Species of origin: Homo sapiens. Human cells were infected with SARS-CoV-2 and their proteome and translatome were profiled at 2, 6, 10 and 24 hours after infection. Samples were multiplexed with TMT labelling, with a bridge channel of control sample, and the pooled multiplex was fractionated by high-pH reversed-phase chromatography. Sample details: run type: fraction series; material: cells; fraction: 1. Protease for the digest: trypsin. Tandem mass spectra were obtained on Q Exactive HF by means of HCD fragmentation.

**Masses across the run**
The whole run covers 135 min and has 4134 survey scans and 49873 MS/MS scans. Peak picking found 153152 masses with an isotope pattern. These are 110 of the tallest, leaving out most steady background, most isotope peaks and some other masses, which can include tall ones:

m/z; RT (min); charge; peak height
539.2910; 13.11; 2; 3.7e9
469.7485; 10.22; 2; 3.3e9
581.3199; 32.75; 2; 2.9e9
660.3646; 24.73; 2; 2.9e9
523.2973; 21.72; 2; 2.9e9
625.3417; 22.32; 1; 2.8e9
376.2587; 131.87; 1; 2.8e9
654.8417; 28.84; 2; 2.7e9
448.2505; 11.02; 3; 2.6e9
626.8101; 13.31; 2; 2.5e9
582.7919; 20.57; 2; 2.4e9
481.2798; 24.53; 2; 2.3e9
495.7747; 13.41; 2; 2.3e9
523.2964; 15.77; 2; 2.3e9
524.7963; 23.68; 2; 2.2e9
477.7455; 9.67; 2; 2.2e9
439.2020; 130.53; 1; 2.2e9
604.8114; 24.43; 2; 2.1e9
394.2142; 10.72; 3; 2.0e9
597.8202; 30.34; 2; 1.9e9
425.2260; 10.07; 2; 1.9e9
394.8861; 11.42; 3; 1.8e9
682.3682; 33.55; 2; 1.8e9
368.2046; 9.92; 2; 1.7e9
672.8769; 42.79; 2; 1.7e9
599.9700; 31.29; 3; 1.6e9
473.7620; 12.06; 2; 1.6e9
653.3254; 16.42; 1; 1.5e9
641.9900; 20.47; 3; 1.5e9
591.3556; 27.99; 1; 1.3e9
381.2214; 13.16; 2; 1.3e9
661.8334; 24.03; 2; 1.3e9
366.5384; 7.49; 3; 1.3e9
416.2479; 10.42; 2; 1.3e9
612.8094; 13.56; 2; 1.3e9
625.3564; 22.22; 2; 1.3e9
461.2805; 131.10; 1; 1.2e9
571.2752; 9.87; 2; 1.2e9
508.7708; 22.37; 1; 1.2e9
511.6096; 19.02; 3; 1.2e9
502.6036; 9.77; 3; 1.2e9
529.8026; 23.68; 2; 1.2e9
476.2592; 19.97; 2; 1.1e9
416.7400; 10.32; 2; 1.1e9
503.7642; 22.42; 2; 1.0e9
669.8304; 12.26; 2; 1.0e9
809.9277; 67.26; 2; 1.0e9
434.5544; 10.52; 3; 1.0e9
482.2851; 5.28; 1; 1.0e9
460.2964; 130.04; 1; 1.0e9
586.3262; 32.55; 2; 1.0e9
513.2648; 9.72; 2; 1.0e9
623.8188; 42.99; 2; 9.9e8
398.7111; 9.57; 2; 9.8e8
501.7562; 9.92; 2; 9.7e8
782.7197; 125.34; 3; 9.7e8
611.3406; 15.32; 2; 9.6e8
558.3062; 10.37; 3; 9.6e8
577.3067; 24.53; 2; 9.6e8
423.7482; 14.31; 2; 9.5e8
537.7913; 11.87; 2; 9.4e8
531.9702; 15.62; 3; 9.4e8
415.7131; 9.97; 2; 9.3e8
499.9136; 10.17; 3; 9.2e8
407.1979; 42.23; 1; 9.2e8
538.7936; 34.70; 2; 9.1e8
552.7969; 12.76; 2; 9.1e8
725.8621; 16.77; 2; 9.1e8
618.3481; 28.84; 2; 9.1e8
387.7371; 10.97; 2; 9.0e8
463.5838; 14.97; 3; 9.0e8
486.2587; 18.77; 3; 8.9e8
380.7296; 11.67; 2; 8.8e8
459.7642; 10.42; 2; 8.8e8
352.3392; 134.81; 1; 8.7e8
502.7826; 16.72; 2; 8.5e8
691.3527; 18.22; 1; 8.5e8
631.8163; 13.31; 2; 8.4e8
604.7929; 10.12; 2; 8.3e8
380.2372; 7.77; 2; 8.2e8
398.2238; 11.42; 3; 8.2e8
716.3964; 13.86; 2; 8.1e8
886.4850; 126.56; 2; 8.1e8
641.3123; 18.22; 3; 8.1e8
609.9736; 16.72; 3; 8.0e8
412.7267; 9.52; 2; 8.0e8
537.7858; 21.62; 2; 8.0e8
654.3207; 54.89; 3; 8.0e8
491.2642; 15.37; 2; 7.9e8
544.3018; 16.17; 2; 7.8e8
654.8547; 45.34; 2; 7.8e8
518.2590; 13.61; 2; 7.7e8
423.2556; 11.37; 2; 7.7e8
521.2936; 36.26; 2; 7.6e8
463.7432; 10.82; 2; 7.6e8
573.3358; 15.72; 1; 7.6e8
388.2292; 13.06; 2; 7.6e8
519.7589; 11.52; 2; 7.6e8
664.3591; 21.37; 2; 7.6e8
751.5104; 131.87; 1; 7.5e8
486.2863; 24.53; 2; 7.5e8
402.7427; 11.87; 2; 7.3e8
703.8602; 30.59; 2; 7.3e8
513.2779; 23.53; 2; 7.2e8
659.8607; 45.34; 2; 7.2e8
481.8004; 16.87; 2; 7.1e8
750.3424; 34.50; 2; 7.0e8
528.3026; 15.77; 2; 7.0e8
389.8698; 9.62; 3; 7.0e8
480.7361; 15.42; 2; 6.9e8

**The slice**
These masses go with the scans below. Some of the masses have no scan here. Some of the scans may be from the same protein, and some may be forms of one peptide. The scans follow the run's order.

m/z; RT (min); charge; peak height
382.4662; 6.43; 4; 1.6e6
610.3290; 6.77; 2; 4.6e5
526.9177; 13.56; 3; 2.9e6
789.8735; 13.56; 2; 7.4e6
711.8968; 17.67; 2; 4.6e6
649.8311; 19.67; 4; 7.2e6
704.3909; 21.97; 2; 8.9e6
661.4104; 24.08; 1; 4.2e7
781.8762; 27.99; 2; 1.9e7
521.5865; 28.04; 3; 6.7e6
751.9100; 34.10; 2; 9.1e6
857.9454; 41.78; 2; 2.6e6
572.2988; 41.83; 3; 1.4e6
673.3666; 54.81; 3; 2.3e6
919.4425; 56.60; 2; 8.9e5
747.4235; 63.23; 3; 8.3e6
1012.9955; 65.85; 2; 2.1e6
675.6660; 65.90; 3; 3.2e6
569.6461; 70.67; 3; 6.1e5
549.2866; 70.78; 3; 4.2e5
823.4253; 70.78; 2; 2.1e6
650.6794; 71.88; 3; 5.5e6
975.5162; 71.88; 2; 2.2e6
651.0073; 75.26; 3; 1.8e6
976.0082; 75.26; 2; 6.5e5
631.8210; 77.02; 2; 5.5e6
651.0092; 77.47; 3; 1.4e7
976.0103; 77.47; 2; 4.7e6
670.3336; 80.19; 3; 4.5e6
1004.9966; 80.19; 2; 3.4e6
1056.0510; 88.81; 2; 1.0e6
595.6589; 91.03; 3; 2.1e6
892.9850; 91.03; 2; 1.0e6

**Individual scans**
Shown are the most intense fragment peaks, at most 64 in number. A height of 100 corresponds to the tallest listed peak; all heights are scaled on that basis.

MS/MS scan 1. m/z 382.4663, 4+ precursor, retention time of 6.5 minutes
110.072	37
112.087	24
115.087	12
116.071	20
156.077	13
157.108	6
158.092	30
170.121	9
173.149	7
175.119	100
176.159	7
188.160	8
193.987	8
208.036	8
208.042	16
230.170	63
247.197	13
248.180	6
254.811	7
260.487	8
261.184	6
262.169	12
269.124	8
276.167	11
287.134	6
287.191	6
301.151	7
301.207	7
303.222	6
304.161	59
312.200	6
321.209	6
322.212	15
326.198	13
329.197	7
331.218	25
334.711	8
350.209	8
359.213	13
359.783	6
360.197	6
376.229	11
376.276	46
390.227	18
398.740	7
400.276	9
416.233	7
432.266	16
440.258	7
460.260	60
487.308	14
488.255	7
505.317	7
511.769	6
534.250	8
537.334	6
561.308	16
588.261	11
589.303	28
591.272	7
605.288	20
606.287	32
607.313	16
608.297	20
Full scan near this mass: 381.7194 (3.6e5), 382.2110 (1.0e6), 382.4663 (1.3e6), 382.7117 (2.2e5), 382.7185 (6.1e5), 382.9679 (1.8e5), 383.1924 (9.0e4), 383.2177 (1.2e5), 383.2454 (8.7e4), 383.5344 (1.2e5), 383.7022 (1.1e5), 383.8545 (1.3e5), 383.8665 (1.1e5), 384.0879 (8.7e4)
Interpreted peaks: y1 376.276; y2 505.317; b2++ 262.169; b3++ 326.198; b4++ 390.227; b4+++ 260.487; b6++ 511.769; y2-H2O 487.308; imm. H 110.072; imm. R-NH3 112.087; tag ion 230.170
Top candidate: [TMT6plex]-HRQQQDEK[TMT6plex] [65%]

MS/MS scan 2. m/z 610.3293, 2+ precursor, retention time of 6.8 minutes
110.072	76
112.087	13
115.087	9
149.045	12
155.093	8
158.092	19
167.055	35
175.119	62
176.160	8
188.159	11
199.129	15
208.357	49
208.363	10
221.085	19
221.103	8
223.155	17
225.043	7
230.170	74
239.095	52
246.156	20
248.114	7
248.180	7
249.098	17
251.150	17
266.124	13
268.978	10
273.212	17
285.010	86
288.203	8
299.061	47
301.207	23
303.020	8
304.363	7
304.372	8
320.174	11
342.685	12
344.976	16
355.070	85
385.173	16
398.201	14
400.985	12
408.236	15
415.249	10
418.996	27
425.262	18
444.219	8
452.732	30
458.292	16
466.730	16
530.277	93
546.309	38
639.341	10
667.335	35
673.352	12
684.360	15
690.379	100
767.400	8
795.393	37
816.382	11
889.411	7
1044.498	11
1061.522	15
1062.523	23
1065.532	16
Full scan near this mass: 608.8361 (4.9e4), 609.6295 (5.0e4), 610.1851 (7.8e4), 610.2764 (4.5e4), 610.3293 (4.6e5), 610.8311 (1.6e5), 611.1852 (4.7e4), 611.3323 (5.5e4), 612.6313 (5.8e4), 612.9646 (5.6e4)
Interpreted peaks: y1 175.119; y2 288.203; y3 425.262; y5 690.379; b1 301.207; b2 415.249; b3 530.277; b4 667.335; b5 795.393; b5++ 398.201; b6++ 466.730; y1-NH3 158.092; y3-NH3 408.236; y5-NH3 673.352; a1 273.212; a4 639.341; a5 767.400; imm. H 110.072; imm. R-NH3 112.087; tag ion 230.170
Top candidate: [TMT6plex]-ANDHQHIR [99%]

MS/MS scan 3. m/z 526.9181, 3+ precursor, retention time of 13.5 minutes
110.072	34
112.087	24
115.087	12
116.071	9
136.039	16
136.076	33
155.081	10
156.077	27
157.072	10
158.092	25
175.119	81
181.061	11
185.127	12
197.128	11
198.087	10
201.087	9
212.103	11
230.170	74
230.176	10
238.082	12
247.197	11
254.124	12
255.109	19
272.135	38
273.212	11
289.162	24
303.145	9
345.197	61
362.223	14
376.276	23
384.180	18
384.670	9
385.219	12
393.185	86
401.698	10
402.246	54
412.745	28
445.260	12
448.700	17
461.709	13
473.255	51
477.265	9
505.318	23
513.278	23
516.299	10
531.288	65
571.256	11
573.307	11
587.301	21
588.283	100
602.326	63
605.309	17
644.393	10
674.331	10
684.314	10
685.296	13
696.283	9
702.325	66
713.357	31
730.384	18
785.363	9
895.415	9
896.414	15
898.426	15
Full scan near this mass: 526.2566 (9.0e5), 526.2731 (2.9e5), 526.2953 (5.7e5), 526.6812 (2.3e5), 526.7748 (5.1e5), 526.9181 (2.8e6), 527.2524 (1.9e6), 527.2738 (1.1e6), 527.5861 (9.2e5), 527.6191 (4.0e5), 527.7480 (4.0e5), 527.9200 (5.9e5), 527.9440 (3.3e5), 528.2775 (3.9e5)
Interpreted peaks: y1 175.119; y2 289.162; y3 402.246; y4 531.288; y5 602.326; y6 730.384; b1 345.197; b2 473.255; b3 588.283; b4 702.325; y1-NH3 158.092; y2-NH3 272.135; y3-NH3 385.219; y4-H2O 513.278; y6-NH3 713.357; b3-NH3 571.256; b4-H2O 684.314; b4-NH3 685.296; b5-CH4SO 785.363; a2 445.260; a4 674.331; internal AE 201.087; imm. R-NH3 112.087; tag ion 230.170
Top candidate: [TMT6plex]-DQDNM[Oxidation]QAELNR [99%]

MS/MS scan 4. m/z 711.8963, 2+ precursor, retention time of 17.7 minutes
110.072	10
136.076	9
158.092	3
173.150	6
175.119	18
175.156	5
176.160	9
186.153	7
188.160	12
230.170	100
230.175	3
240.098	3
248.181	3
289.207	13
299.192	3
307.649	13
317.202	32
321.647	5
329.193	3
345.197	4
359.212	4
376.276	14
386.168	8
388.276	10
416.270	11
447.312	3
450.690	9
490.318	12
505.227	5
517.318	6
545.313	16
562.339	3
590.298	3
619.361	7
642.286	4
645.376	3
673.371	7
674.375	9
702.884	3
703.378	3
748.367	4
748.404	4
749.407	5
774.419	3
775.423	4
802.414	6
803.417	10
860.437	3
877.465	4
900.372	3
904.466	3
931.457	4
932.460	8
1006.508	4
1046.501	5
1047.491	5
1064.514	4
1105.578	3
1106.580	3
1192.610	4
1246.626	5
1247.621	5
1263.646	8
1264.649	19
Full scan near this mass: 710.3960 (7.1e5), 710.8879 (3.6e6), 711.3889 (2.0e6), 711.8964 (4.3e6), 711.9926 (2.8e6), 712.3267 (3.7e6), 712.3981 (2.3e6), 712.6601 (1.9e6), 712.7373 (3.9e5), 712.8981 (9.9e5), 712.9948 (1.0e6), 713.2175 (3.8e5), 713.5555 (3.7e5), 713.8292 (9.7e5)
Interpreted peaks: y1 376.276; y2 447.312; y8 1106.580; b1 317.202; b5 748.367; a1 289.207; p-H2O++ 702.884; p-NH3++ 703.378; tag ion 230.170
Top candidate: [TMT6plex]-SSSQEVEAK[TMT6plex] [70%]

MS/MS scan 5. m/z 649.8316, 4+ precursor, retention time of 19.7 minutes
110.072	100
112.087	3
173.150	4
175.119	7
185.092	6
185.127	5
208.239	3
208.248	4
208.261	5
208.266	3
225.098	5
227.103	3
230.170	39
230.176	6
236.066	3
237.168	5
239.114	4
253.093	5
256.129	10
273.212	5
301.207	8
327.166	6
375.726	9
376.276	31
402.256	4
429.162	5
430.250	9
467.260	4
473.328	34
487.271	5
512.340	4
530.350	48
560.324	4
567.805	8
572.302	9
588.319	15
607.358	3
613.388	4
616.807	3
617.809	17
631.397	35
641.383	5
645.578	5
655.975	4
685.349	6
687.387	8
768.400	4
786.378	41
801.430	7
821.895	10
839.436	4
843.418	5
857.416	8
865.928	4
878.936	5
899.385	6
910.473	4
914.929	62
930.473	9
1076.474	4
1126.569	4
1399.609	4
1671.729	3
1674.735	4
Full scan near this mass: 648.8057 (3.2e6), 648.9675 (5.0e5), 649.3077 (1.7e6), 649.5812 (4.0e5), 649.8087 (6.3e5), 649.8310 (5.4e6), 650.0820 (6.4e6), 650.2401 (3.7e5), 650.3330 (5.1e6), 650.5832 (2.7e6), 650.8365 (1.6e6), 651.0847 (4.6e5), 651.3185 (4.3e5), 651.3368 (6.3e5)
Interpreted peaks: y1 376.276; y2 473.328; y2++ 237.168; y3 530.350; y4 631.397; b1 301.207; b2 430.250; b3 487.271; b4 588.319; b5 687.387; b6 801.430; b7 930.473; b9++ 572.302; b11++ 685.349; b13++ 786.378; b14++ 821.895; b15++ 857.416; b16++ 914.929; b17+++ 655.975; y3-H2O 512.340; y4-H2O 613.388; y5-H2O++ 375.726; b9-NH3 1126.569; a1 273.212; a2 402.256; a4 560.324; p-NH3++++ 645.578; internal DH-CO 225.098; internal PE 227.103; internal HT 239.114; internal DH 253.093; internal TGP 256.129; internal PESD 429.162; imm. H 110.072; imm. R-NH3 112.087; tag ion 230.170
Top candidate: [TMT6plex]-AEGTVNEGRPESDAADHTGPK[TMT6plex] [99%]

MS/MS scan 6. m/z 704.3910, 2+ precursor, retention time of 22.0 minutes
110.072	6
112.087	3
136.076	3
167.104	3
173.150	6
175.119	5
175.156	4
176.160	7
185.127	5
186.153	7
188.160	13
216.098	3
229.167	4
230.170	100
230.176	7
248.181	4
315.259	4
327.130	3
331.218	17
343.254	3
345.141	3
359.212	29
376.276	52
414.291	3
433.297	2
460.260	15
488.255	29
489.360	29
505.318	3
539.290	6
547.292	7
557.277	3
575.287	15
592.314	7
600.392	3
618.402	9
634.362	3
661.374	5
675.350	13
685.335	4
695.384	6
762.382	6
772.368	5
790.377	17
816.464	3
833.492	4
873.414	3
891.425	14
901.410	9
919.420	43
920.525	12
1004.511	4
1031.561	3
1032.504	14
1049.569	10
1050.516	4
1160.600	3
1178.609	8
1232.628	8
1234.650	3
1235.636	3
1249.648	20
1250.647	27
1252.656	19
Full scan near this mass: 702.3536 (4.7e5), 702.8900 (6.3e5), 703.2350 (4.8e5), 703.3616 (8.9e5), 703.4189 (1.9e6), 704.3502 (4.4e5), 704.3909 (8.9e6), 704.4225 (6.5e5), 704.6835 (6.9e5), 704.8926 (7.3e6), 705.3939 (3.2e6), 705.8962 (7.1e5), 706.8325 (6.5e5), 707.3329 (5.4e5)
Interpreted peaks: y1 376.276; y2 489.360; y3 618.402; y5 833.492; y6 920.525; y7 1049.569; b1 359.212; b2 488.255; b3 575.287; b5 790.377; b6 919.420; b7 1032.504; y3-H2O 600.392; y5-NH3 816.464; y7-H2O 1031.561; b3-H2O 557.277; b4-H2O 685.335; b5-H2O 772.368; b6-H2O 901.410; a1 331.218; a2 460.260; a3 547.292; a5 762.382; a6 891.425; a7 1004.511; p-H2O++ 695.384; internal SQ 216.098; internal ESQ-H2O 327.130; internal ESQ 345.141; tag ion 230.170
Top candidate: [TMT6plex]-EESQSEIK[TMT6plex] [99%]

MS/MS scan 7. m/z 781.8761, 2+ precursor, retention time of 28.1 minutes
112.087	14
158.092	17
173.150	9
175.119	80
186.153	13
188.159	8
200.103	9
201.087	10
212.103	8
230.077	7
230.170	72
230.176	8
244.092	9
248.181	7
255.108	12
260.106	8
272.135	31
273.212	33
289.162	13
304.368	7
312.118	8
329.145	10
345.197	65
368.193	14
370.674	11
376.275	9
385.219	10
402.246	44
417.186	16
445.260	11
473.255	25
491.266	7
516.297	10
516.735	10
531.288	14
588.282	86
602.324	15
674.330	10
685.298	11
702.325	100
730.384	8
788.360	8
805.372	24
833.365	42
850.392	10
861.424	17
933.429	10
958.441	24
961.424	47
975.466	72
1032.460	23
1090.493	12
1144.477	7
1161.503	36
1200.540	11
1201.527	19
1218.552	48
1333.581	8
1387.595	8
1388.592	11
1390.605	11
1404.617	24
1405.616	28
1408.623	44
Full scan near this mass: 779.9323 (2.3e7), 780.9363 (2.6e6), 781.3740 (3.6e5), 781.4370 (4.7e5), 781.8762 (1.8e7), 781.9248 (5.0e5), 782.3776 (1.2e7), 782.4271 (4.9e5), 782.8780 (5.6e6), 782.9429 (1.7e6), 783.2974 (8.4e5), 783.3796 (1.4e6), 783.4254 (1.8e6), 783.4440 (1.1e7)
Against scan 3, the neutral mass is about 15.99 Da lighter. Recurring here: scan 3's b3, b4, y1, y2, y3, y4, y5 and y6.
Interpreted peaks: y1 175.119; y2 289.162; y3 402.246; y4 531.288; y5 602.324; y6 730.384; y7 861.424; y8 975.466; y9 1090.493; y10 1218.552; b1 345.197; b2 473.255; b3 588.282; b4 702.325; b5 833.365; b6 961.424; b7 1032.460; b8 1161.503; y1-NH3 158.092; y2-NH3 272.135; y3-NH3 385.219; y8-NH3 958.441; y10-H2O 1200.540; y10-NH3 1201.527; b4-NH3 685.298; b8-NH3 1144.477; a2 445.260; a4 674.330; a5 805.372; a6 933.429; internal QA 200.103; internal AE 201.087; internal DN 230.077; internal QD 244.092; internal MQ 260.106; internal QAE 329.145; imm. R-NH3 112.087; tag ion 230.170
Top candidate: [TMT6plex]-DQDNMQAELNR [99%]

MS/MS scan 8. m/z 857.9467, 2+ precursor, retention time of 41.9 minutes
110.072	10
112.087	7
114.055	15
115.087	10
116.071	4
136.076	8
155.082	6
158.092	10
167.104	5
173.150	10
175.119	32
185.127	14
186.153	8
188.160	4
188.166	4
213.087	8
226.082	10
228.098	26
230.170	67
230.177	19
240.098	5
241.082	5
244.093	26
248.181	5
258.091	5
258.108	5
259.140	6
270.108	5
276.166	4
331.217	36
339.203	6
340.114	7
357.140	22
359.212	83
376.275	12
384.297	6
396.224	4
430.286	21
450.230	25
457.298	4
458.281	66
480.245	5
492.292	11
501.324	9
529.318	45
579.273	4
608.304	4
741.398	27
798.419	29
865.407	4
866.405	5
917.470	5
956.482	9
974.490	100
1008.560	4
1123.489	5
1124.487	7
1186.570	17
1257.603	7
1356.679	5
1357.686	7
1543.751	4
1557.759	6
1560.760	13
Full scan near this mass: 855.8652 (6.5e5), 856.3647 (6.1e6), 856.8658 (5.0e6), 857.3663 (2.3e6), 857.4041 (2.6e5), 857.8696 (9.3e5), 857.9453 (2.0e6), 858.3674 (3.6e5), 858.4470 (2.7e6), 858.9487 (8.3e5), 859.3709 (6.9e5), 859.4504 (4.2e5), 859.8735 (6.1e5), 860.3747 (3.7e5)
Interpreted peaks: y1 175.119; y2 276.166; y4 450.230; y5 579.273; y8 917.470; y9 974.490; y11 1186.570; y12 1257.603; y13 1356.679; b1 359.212; b2 458.281; b3 529.318; b5 741.398; b6 798.419; b8 1008.560; y1-NH3 158.092; y2-NH3 259.140; y9-H2O 956.482; a1 331.217; a2 430.286; a3 501.324; internal GP 155.082; internal PD 213.087; internal QE-H2O 240.098; internal QE 258.108; internal PDG 270.108; internal PLQ 339.203; internal GPLQ 396.224; internal PDGPL 480.245; internal PDGPLQ 608.304; imm. R-NH3 112.087; tag ion 230.170; y13 iso1 1357.686
Top candidate: [TMT6plex]-EVAPDGPLQESSTR [99%]

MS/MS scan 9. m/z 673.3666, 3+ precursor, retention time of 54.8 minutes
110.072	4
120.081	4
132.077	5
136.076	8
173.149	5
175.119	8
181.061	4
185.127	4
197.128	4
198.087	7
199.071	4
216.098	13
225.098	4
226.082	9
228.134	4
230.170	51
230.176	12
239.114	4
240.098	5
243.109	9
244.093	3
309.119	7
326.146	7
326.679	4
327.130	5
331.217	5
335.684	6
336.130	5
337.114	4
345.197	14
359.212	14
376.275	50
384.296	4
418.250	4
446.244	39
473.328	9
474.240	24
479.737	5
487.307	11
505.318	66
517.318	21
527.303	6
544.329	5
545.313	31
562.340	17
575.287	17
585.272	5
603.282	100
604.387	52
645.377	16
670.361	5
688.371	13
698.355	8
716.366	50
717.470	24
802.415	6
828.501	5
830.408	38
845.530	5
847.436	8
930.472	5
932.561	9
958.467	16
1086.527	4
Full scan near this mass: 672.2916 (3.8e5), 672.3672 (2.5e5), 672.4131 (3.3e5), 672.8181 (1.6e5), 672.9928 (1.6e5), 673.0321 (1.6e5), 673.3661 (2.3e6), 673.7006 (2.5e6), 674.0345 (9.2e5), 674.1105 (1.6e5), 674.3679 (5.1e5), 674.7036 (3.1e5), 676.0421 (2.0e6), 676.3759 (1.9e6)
Interpreted peaks: y1 376.275; y2 505.318; y3 604.387; y4 717.470; y5 845.530; y6 932.561; b1 345.197; b2 474.240; b3 603.282; b4 716.366; b5 830.408; b6 958.467; b7 1086.527; y2-H2O 487.307; y5-NH3 828.501; b3-H2O 585.272; b4-H2O 698.355; a2 446.244; a3 575.287; a4 688.371; a5 802.415; a6 930.472; internal QS-H2O 198.087; internal QS 216.098; internal IN 228.134; internal NQ 243.109; tag ion 230.170
Top candidate: [TMT6plex]-DEEINQQSQLVEK[TMT6plex] [99%]

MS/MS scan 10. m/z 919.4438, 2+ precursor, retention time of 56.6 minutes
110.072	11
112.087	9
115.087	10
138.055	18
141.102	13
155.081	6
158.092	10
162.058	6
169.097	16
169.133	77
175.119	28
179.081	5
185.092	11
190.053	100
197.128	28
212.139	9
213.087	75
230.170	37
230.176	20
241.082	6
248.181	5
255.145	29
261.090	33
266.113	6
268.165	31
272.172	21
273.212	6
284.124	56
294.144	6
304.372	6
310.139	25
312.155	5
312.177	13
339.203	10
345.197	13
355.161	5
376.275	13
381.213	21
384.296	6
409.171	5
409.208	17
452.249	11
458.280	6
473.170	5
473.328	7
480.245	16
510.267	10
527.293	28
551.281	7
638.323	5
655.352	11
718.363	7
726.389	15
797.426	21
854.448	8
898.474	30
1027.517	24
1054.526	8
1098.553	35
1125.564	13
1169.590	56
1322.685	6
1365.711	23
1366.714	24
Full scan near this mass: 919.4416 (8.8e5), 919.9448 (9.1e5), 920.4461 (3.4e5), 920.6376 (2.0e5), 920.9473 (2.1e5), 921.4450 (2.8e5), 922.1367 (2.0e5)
Interpreted peaks: y1 175.119; y2 272.172; y5 527.293; y6 655.352; y7 726.389; y8 797.426; y9 898.474; y10 1027.517; y11 1098.553; y12 1169.590; y14 1365.711; b1 190.053; b2 261.090; b4 473.170; y1-NH3 158.092; y2-NH3 255.145; y5-NH3 510.267; y6-NH3 638.323; b3-CH4SO 294.144; b4-CH4SO 409.171; a1 162.058; internal AP-CO 141.102; internal GP 155.081; internal AP 169.097; internal PV-CO 169.133; internal PD-CO 185.092; internal PV 197.128; internal PD 213.087; internal PVA 268.165; internal APD 284.124; internal PDP 310.139; internal DPV 312.155; internal PVAA 339.203; internal PDPV 409.208; internal PDPVA 480.245; internal PDPVAA 551.281; imm. R-NH3 112.087; y14 iso1 1366.714
Top candidate: [Acetyl]-M[Oxidation]APDPVAAETAAQGPTPR [99%]

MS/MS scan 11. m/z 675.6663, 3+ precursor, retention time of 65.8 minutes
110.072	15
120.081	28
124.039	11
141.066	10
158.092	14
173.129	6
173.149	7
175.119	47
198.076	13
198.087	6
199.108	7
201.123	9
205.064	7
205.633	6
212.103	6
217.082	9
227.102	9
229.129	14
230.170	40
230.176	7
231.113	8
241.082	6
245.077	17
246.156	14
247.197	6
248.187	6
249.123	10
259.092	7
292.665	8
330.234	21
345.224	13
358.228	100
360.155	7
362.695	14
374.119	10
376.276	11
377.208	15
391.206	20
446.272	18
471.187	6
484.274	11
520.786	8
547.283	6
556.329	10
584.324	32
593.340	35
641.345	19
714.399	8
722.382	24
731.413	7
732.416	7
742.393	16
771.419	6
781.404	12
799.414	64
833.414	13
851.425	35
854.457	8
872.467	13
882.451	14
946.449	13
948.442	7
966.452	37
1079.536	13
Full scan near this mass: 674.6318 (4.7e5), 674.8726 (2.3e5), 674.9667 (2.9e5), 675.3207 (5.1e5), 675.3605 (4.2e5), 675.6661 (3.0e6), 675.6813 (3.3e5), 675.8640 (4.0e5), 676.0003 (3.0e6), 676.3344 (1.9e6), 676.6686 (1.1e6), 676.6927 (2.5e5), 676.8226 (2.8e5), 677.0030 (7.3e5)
Interpreted peaks: y1 175.119; y2 246.156; y3 345.224; y4 446.272; y5 593.340; y6 722.382; y7 851.425; y8 966.452; y9 1079.536; b1 358.228; b3 584.324; b4 641.345; b5 742.393; b6 799.414; b7 946.449; y1-NH3 158.092; y2-NH3 229.129; y7-H2O 833.414; y8-H2O 948.442; b6-H2O 781.404; b7-CH4SO 882.451; a1 330.234; a3 556.329; a5 714.399; a6 771.419; internal TV-CO 173.129; internal PE-CO 199.108; internal TV 201.123; internal GM[Oxidation] 205.064; internal DE-CO 217.082; internal PE 227.102; internal FT-H2O 231.113; internal EE-H2O 241.082; internal DE 245.077; internal FT 249.123; internal EE 259.092; internal DEE 374.119; imm. F 120.081; tag ion 230.170
Top candidate: [TMT6plex]-QPEGTGM[Oxidation]IDEEFTVAR [99%]

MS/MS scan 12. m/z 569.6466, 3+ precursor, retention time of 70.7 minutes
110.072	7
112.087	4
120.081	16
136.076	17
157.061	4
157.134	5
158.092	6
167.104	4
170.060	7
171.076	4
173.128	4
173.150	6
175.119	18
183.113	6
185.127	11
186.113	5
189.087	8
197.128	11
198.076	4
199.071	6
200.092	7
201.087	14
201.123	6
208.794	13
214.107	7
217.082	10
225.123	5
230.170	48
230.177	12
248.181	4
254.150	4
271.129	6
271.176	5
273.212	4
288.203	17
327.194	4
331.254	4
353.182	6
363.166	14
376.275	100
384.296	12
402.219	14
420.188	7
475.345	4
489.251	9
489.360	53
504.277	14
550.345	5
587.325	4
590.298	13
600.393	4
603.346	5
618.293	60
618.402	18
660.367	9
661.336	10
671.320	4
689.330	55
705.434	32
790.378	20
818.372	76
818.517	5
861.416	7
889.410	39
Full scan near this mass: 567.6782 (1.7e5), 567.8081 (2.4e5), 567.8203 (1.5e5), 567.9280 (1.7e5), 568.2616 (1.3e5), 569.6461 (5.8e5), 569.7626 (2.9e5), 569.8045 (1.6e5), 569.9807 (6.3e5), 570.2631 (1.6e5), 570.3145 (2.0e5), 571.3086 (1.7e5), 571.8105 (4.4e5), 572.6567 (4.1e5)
Interpreted peaks: y1 376.275; y2 489.360; y3 618.402; y4 705.434; y5 818.517; b2 402.219; b3 489.251; b4 618.293; b5 689.330; b6 818.372; b7 889.410; y3-H2O 600.393; b5-H2O 671.320; a4 590.298; a5 661.336; a6 790.378; a7 861.416; internal AL-CO 157.134; internal LS-CO 173.128; internal LS-H2O 183.113; internal AL 185.127; internal SE-CO 189.087; internal SE-H2O 199.071; internal EA 201.087; internal LS 201.123; internal SE 217.082; tag ion 230.170
Top candidate: [TMT6plex]-GDSEAEALSEIK[TMT6plex] [99%]

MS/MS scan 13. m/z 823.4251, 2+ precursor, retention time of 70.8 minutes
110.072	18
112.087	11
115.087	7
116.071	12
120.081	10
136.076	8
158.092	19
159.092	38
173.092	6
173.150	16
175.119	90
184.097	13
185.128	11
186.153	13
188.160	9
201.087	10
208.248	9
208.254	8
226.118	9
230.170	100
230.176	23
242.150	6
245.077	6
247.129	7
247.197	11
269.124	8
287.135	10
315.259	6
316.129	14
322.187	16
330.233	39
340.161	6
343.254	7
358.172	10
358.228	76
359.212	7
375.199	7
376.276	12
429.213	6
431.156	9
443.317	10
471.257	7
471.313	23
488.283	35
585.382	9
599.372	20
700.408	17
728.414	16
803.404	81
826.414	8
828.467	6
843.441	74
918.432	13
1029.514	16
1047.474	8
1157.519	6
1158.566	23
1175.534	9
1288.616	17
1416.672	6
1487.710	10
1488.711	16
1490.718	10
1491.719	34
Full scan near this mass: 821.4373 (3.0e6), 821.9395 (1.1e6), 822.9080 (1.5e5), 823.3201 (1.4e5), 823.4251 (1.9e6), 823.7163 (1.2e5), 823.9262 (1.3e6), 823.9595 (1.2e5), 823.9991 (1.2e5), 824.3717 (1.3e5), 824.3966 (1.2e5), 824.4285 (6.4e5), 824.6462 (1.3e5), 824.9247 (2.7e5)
Interpreted peaks: y1 175.119; y3 375.199; y4 488.283; y6 803.404; y7 918.432; y8 1047.474; y9 1175.534; y10 1288.616; b1 358.228; b2 471.313; b3 599.372; b4 728.414; b5 843.441; b6 1029.514; b7 1158.566; y1-NH3 158.092; y2-NH3 287.135; y3-NH3 358.172; y4-NH3 471.257; y9-H2O 1157.519; b5-NH3 826.414; a1 330.233; a2 443.317; internal AE-CO 173.092; internal LA 185.128; internal AE 201.087; internal IQ 242.150; internal ED 245.077; internal WE 316.129; internal WEL 429.213; internal EDW 431.156; imm. R-NH3 112.087; imm. W 159.092; tag ion 230.170
Top candidate: [TMT6plex]-QIQEDWELAER [99%]

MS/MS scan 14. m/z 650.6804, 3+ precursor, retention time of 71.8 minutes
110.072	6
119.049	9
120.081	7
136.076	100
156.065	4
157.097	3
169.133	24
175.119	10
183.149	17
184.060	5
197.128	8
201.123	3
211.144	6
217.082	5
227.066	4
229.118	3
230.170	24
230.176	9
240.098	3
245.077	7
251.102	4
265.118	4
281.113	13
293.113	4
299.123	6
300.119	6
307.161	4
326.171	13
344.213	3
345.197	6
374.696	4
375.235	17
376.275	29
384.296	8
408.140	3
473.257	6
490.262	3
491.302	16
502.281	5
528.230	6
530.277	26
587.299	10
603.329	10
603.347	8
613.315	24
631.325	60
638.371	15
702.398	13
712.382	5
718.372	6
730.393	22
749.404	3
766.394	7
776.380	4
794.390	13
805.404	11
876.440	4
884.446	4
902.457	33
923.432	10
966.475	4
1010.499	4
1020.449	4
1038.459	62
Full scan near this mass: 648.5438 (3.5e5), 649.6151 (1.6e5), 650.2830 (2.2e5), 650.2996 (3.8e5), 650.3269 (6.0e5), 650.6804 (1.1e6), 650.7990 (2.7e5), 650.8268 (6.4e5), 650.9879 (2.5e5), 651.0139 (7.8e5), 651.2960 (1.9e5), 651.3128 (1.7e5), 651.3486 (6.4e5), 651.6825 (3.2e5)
Interpreted peaks: y1 376.275; y2 491.302; y3 638.371; y6 1010.499; b1 344.213; b3 530.277; b4 631.325; b5 730.393; y4-NH3 749.404; y11-H2O++ 766.394; b4-H2O 613.315; b5-H2O 712.382; a3 502.281; a4 603.329; a5 702.398; internal PID 326.171; imm. F 120.081; tag ion 230.170
Top candidate: [TMT6plex]-NGETVPIDEQFDK[TMT6plex] [99%]

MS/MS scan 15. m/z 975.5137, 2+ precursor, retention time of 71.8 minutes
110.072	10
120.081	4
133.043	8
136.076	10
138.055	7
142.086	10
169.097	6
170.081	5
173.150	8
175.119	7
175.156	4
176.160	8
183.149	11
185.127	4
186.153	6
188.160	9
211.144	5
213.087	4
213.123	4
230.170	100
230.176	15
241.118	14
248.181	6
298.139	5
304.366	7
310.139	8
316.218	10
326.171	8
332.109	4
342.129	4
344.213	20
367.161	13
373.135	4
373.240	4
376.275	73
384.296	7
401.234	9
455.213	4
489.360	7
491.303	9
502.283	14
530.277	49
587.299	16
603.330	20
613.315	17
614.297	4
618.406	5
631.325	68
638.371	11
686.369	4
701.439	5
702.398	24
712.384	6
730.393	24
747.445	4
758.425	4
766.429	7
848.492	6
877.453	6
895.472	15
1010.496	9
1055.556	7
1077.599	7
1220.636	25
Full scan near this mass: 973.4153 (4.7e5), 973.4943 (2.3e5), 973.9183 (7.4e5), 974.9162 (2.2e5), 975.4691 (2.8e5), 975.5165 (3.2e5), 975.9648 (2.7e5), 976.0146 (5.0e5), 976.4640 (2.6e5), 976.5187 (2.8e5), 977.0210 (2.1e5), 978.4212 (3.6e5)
The same neutral mass as scan 14, at another charge and at about the same time. Recurring here: that scan's b1, b3, b4, b5, y1, y2, y3 and y6.
Interpreted peaks: y1 376.275; y2 491.303; y3 638.371; y4 766.429; y5 895.472; y6 1010.496; y8 1220.636; b1 344.213; b2 401.234; b3 530.277; b4 631.325; b5 730.393; b8 1055.556; y5-H2O 877.453; b4-H2O 613.315; b4-NH3 614.297; b5-H2O 712.384; a1 316.218; a2 373.240; a3 502.283; a4 603.330; a5 702.398; internal PI-CO 183.149; internal PI 211.144; internal PID 326.171; internal DEQ 373.135; internal PIDE 455.213; imm. F 120.081; tag ion 230.170
Top candidate: [TMT6plex]-NGETVPIDEQFDK[TMT6plex] [99%]

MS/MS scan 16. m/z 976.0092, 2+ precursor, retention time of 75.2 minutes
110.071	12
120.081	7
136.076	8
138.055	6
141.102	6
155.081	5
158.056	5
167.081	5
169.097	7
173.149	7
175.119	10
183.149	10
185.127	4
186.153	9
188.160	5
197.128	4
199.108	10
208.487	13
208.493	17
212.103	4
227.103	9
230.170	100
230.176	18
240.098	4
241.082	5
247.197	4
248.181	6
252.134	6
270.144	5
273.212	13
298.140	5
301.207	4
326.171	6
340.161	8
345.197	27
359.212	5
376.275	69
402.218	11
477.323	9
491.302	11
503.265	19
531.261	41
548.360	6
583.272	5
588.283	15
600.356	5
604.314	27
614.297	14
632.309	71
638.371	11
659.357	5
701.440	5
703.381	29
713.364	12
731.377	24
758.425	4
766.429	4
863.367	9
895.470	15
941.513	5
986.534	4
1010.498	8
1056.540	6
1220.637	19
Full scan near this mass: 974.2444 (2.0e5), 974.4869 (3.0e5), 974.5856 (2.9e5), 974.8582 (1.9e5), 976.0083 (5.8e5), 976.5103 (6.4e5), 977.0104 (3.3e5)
Compared with scan 14, this peptide measures about 0.98 Da heavier. Recurring here: that scan's y1, y2, y3 and y6. Moved by the same mass: that scan's b1 to 345.197, b3 to 531.261, b4 to 632.309, b5 to 731.377.
Interpreted peaks: y1 376.275; y2 491.302; y3 638.371; y4 766.429; y5 895.470; y6 1010.498; y8 1220.637; b1 345.197; b2 402.218; b3 531.261; b4 632.309; b5 731.377; b7 941.513; b8 1056.540; b4-H2O 614.297; b5-H2O 713.364; a3 503.265; a4 604.314; a5 703.381; internal VP 197.128; internal PID 326.171; internal PIDEQ 583.272; imm. F 120.081; tag ion 230.170
Top candidate: [TMT6plex]-N[Deamidated]GETVPIDEQFDK[TMT6plex] [99%]

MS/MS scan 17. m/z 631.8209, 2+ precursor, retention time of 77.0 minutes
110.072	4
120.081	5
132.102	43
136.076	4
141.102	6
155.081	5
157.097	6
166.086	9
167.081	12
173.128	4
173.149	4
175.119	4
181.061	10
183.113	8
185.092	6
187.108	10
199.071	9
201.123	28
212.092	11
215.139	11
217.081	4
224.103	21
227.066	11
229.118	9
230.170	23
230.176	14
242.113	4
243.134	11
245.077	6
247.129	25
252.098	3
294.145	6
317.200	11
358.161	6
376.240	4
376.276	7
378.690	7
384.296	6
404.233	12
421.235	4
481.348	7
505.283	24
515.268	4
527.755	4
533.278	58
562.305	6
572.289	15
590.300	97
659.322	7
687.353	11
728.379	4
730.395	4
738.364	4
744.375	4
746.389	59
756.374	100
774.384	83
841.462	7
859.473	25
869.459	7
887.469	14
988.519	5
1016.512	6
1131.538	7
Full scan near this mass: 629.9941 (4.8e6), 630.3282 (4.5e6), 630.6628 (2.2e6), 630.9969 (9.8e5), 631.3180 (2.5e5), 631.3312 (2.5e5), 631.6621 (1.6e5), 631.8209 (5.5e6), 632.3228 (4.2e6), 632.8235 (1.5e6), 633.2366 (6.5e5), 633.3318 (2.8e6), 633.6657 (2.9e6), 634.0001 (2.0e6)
Interpreted peaks: y1 132.102; y2 247.129; b1 317.200; b2 404.233; b3 533.278; b4 590.300; b5 687.353; b6 774.384; b7 887.469; b8 1016.512; b9 1131.538; y2-H2O 229.118; y3-H2O 358.161; b3-H2O 515.268; b4-H2O 572.289; b6-H2O 756.374; b7-H2O 869.459; a2 376.240; a3 505.283; a4 562.305; a6 746.389; a7 859.473; a8 988.519; internal GP 155.081; internal PS-CO 157.097; internal PS-H2O 167.081; internal SL-CO 173.128; internal SL-H2O 183.113; internal PS 185.092; internal SE-H2O 199.071; internal SL 201.123; internal LE-CO 215.139; internal SE 217.081; internal GPS-H2O 224.103; internal ED-H2O 227.066; internal GPS 242.113; internal LE 243.134; internal ED 245.077; tag ion 230.170
Top candidate: [TMT6plex]-SSEGPSLEDL [99%]

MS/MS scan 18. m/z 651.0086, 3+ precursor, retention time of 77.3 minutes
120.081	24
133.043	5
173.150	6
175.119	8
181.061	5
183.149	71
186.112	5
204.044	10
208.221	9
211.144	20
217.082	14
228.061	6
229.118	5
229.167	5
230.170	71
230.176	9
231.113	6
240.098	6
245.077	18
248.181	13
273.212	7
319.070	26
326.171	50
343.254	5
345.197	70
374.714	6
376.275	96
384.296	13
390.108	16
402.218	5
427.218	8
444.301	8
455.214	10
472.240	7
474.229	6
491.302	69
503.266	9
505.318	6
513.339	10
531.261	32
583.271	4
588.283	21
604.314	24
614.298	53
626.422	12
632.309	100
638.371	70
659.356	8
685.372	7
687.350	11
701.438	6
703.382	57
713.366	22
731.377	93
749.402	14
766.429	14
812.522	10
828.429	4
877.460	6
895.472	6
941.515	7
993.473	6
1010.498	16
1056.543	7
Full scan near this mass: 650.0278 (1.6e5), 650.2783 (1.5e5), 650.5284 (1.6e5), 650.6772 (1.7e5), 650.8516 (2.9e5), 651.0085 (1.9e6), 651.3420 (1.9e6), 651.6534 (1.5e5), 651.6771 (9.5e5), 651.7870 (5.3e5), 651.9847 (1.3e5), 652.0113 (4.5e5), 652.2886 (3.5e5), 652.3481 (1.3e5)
The same neutral mass as scan 16, at another charge, but 2 min later. The peaks in common include that scan's b7, b8, y1, y2, y3, y4, y5 and y6.
Interpreted peaks: y1 376.275; y2 491.302; y3 638.371; y4 766.429; y5 895.472; y6 1010.498; b1 345.197; b2 402.218; b3 531.261; b4 632.309; b5 731.377; b6 828.429; b7 941.515; b8 1056.543; y4-NH3 749.402; y4-H2O++ 374.714; y5-H2O 877.460; y6-NH3 993.473; b4-H2O 614.298; b5-H2O 713.366; a3 503.266; a4 604.314; a5 703.382; internal PI-CO 183.149; internal PI 211.144; internal DE-CO 217.082; internal ID 229.118; internal DE 245.077; internal PID 326.171; internal ETVP 427.218; internal PIDE 455.214; internal PIDEQ 583.271; imm. F 120.081; tag ion 230.170
Top candidate: [TMT6plex]-N[Deamidated]GETVPIDEQFDK[TMT6plex] [99%]

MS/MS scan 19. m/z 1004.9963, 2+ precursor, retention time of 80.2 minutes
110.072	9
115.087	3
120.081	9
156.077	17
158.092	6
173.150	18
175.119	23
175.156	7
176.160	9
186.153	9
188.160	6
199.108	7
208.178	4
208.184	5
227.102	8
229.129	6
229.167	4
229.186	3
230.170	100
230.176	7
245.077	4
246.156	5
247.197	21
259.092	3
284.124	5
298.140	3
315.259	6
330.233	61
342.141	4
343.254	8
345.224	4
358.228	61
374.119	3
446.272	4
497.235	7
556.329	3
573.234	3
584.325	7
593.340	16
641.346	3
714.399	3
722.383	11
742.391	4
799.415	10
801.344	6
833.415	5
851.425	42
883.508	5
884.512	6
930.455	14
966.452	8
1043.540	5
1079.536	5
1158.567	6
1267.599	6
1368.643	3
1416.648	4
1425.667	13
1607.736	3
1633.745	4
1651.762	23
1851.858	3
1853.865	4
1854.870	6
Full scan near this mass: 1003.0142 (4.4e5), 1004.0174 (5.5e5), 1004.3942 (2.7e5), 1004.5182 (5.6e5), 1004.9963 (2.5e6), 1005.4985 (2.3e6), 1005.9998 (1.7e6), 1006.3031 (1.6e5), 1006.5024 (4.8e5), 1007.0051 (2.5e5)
Against scan 11, the neutral mass is about 16.00 Da lighter. The peaks in common include that scan's y2, y3, y4, y5, y6, y7, y8 and y9. Shifted by that mass: that scan's b7 to 930.455.
Interpreted peaks: y1 175.119; y2 246.156; y3 345.224; y4 446.272; y5 593.340; y6 722.383; y7 851.425; y8 966.452; y9 1079.536; y11 1267.599; y12 1368.643; y13 1425.667; y15 1651.762; b1 358.228; b3 584.325; b4 641.346; b5 742.391; b6 799.415; b7 930.455; b8 1043.540; b9 1158.567; b11 1416.648; y1-NH3 158.092; y2-NH3 229.129; y7-H2O 833.415; y15-H2O 1633.745; a1 330.233; a3 556.329; a5 714.399; internal PE-CO 199.108; internal PE 227.102; internal DE 245.077; internal EE 259.092; internal PEG 284.124; internal DEE 374.119; internal PEGTGM 573.234; imm. F 120.081; tag ion 230.170
Top candidate: [TMT6plex]-QPEGTGMIDEEFTVAR [99%]

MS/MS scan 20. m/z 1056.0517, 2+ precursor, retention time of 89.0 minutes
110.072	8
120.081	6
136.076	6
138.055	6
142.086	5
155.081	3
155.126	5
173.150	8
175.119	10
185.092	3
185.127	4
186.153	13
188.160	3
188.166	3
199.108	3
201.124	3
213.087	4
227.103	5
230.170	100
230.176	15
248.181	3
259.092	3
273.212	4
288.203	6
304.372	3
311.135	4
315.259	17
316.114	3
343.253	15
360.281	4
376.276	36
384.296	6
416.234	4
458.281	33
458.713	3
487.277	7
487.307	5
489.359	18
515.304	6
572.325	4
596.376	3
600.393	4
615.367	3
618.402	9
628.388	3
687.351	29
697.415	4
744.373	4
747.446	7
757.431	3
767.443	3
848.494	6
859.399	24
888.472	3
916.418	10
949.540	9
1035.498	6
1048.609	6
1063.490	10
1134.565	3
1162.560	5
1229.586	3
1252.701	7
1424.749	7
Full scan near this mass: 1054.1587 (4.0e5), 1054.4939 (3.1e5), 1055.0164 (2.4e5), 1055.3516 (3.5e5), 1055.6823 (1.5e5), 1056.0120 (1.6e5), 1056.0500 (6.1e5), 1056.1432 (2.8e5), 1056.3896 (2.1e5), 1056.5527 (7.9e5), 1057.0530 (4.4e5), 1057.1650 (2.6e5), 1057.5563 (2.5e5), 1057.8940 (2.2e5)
Interpreted peaks: y1 376.276; y2 489.359; y3 618.402; y4 747.446; y5 848.494; y6 949.540; y7 1048.609; y9 1252.701; y11 1424.749; b1 343.253; b2 458.281; b3 572.325; b4 687.351; b5 744.373; b6 859.399; b7 916.418; b8 1063.490; b9 1162.560; y3-H2O 600.393; a1 315.259; a8 1035.498; a9 1134.565; internal VT 201.124; internal EE 259.092; imm. F 120.081; tag ion 230.170
Top candidate: [TMT6plex]-IDNDGDGFVTTEELK[TMT6plex] [99%]

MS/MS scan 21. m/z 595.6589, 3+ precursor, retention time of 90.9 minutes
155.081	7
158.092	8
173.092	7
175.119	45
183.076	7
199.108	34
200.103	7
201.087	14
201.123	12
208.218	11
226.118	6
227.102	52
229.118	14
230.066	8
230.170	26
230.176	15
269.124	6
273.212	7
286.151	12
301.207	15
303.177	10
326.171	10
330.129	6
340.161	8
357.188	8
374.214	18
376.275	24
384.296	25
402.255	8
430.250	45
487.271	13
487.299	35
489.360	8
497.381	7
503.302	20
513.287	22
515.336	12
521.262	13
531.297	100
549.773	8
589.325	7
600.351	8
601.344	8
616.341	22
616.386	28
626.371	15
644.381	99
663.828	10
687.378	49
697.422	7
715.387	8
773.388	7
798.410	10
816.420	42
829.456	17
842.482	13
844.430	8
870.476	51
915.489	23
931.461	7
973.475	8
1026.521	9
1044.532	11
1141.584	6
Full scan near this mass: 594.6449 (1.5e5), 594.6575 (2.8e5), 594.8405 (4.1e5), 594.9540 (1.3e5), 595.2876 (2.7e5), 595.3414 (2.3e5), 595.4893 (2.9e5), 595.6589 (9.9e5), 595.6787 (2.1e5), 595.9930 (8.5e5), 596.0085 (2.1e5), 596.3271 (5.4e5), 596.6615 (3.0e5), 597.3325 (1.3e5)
Interpreted peaks: y1 175.119; y2 303.177; y3 374.214; y4 487.299; y5 616.341; y6 687.378; y7 816.420; y8 915.489; y9 1044.532; y10 1141.584; b1 301.207; b2 430.250; b3 531.297; b4 644.381; b6 870.476; y1-NH3 158.092; y2-NH3 286.151; y3-NH3 357.188; y7-H2O 798.410; y9-H2O 1026.521; b3-H2O 513.287; b4-H2O 626.371; a1 273.212; a2 402.255; a3 503.302; a4 616.386; a6 842.482; internal EA-CO 173.092; internal EA-H2O 183.076; internal PE-CO 199.108; internal AQ 200.103; internal EA 201.087; internal EV-CO 201.123; internal PE 227.102; internal EV 229.118; internal PEV 326.171; internal EAE 330.129; tag ion 230.170
Top candidate: [TMT6plex]-AETLPEVEAELAQR [99%]

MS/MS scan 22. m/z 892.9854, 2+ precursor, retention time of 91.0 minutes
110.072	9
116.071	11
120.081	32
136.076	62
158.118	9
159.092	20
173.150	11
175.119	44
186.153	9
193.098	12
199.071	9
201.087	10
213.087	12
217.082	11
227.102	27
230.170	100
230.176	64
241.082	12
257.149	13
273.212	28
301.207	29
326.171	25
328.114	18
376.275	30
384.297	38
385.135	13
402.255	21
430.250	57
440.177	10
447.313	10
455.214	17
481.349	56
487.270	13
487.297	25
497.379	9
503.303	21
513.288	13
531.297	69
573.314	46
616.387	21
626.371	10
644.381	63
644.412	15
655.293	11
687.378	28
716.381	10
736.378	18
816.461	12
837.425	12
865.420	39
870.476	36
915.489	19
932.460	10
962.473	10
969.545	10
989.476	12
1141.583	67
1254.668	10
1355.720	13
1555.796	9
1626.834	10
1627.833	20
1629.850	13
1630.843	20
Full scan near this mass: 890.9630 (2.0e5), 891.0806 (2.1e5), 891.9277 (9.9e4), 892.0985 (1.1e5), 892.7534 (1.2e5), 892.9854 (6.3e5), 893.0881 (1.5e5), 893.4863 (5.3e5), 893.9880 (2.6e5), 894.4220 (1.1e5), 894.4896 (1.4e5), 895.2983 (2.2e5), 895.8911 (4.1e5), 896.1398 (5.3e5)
The same neutral mass as scan 21, at another charge and at about the same time. Recurring here: scan 21's b3, b4, b6, y1, y4, y6, y8 and y10.
Interpreted peaks: y1 175.119; y4 487.297; y6 687.378; y8 915.489; y10 1141.583; y11 1254.668; y12 1355.720; b1 301.207; b2 430.250; b3 531.297; b4 644.381; b6 870.476; b7 969.545; b3-H2O 513.288; b4-H2O 626.371; a1 273.212; a2 402.255; a3 503.303; a4 616.387; internal PEV 326.171; internal PEVE 455.214; internal PEVEAE 655.293; tag ion 230.170
Top candidate: [TMT6plex]-AETLPEVEAELAQR [99%]

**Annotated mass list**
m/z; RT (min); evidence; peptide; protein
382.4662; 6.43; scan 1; [TMT6plex]-HRQQQDEK[TMT6plex] (uncertain); WDR75, if the peptide is right
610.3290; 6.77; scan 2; [TMT6plex]-ANDHQHIR; GALT
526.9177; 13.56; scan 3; [TMT6plex]-DQDNM[Oxidation]QAELNR; KIF5B
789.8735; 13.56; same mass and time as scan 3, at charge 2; [TMT6plex]-DQDNM[Oxidation]QAELNR; KIF5B
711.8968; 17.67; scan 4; [TMT6plex]-SSSQEVEAK[TMT6plex] (uncertain); WDR75, if the peptide is right
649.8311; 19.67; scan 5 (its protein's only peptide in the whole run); [TMT6plex]-AEGTVNEGRPESDAADHTGPK[TMT6plex]; MALSU1 (rests on one peptide)
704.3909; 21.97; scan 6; [TMT6plex]-EESQSEIK[TMT6plex]; PPFIA1
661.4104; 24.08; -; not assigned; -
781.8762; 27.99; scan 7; [TMT6plex]-DQDNMQAELNR; KIF5B
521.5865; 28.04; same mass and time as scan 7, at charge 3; [TMT6plex]-DQDNMQAELNR; KIF5B
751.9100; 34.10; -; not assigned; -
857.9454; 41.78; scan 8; [TMT6plex]-EVAPDGPLQESSTR; FKBP15
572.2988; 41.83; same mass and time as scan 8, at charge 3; [TMT6plex]-EVAPDGPLQESSTR; FKBP15
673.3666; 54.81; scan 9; [TMT6plex]-DEEINQQSQLVEK[TMT6plex]; KIF5B
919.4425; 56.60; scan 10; [Acetyl]-M[Oxidation]APDPVAAETAAQGPTPR; FADS1
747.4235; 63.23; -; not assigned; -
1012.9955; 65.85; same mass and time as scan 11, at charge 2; [TMT6plex]-QPEGTGM[Oxidation]IDEEFTVAR; KIF5B
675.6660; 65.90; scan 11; [TMT6plex]-QPEGTGM[Oxidation]IDEEFTVAR; KIF5B
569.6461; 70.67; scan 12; [TMT6plex]-GDSEAEALSEIK[TMT6plex]; FKBP15
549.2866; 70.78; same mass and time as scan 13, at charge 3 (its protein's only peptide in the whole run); [TMT6plex]-QIQEDWELAER; RABGEF1 (rests on one peptide)
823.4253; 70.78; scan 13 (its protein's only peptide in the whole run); [TMT6plex]-QIQEDWELAER; RABGEF1 (rests on one peptide)
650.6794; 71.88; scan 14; [TMT6plex]-NGETVPIDEQFDK[TMT6plex]; KIF5B
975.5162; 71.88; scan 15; [TMT6plex]-NGETVPIDEQFDK[TMT6plex]; KIF5B
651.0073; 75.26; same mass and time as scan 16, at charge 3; [TMT6plex]-N[Deamidated]GETVPIDEQFDK[TMT6plex]; KIF5B
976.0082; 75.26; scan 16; [TMT6plex]-N[Deamidated]GETVPIDEQFDK[TMT6plex]; KIF5B
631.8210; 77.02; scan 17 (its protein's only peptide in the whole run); [TMT6plex]-SSEGPSLEDL; CENPM (rests on one peptide)
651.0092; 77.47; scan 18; [TMT6plex]-N[Deamidated]GETVPIDEQFDK[TMT6plex]; KIF5B
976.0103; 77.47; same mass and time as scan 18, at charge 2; [TMT6plex]-N[Deamidated]GETVPIDEQFDK[TMT6plex]; KIF5B
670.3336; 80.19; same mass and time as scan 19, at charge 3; [TMT6plex]-QPEGTGMIDEEFTVAR; KIF5B
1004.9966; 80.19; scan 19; [TMT6plex]-QPEGTGMIDEEFTVAR; KIF5B
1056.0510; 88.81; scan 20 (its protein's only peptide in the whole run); [TMT6plex]-IDNDGDGFVTTEELK[TMT6plex]; RCN1 (rests on one peptide)
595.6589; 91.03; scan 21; [TMT6plex]-AETLPEVEAELAQR; PPFIA1 (or a close relative)
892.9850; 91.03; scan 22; [TMT6plex]-AETLPEVEAELAQR; PPFIA1 (or a close relative)

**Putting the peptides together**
- Scans 3, 7, 9, 11, 14, 15, 16, 18 and 19: 4 peptides of Kinesin-1 heavy chain (KIF5B, P33176). These scans cover residues 370-382, 436-448, 466-476 and 576-591 of its 963 residues.
- Scans 6, 21 and 22: 2 peptides of Liprin-alpha-1 (PPFIA1, Q13136). These scans cover residues 385-398 and 1039-1046 of its 1202 residues. 1 of the peptides could also come from a close relative.
- Scans 8 and 12: 2 peptides of FK506-binding protein 15 (FKBP15, Q5T1M5). These scans cover residues 1010-1021 and 1082-1095 of its 1219 residues.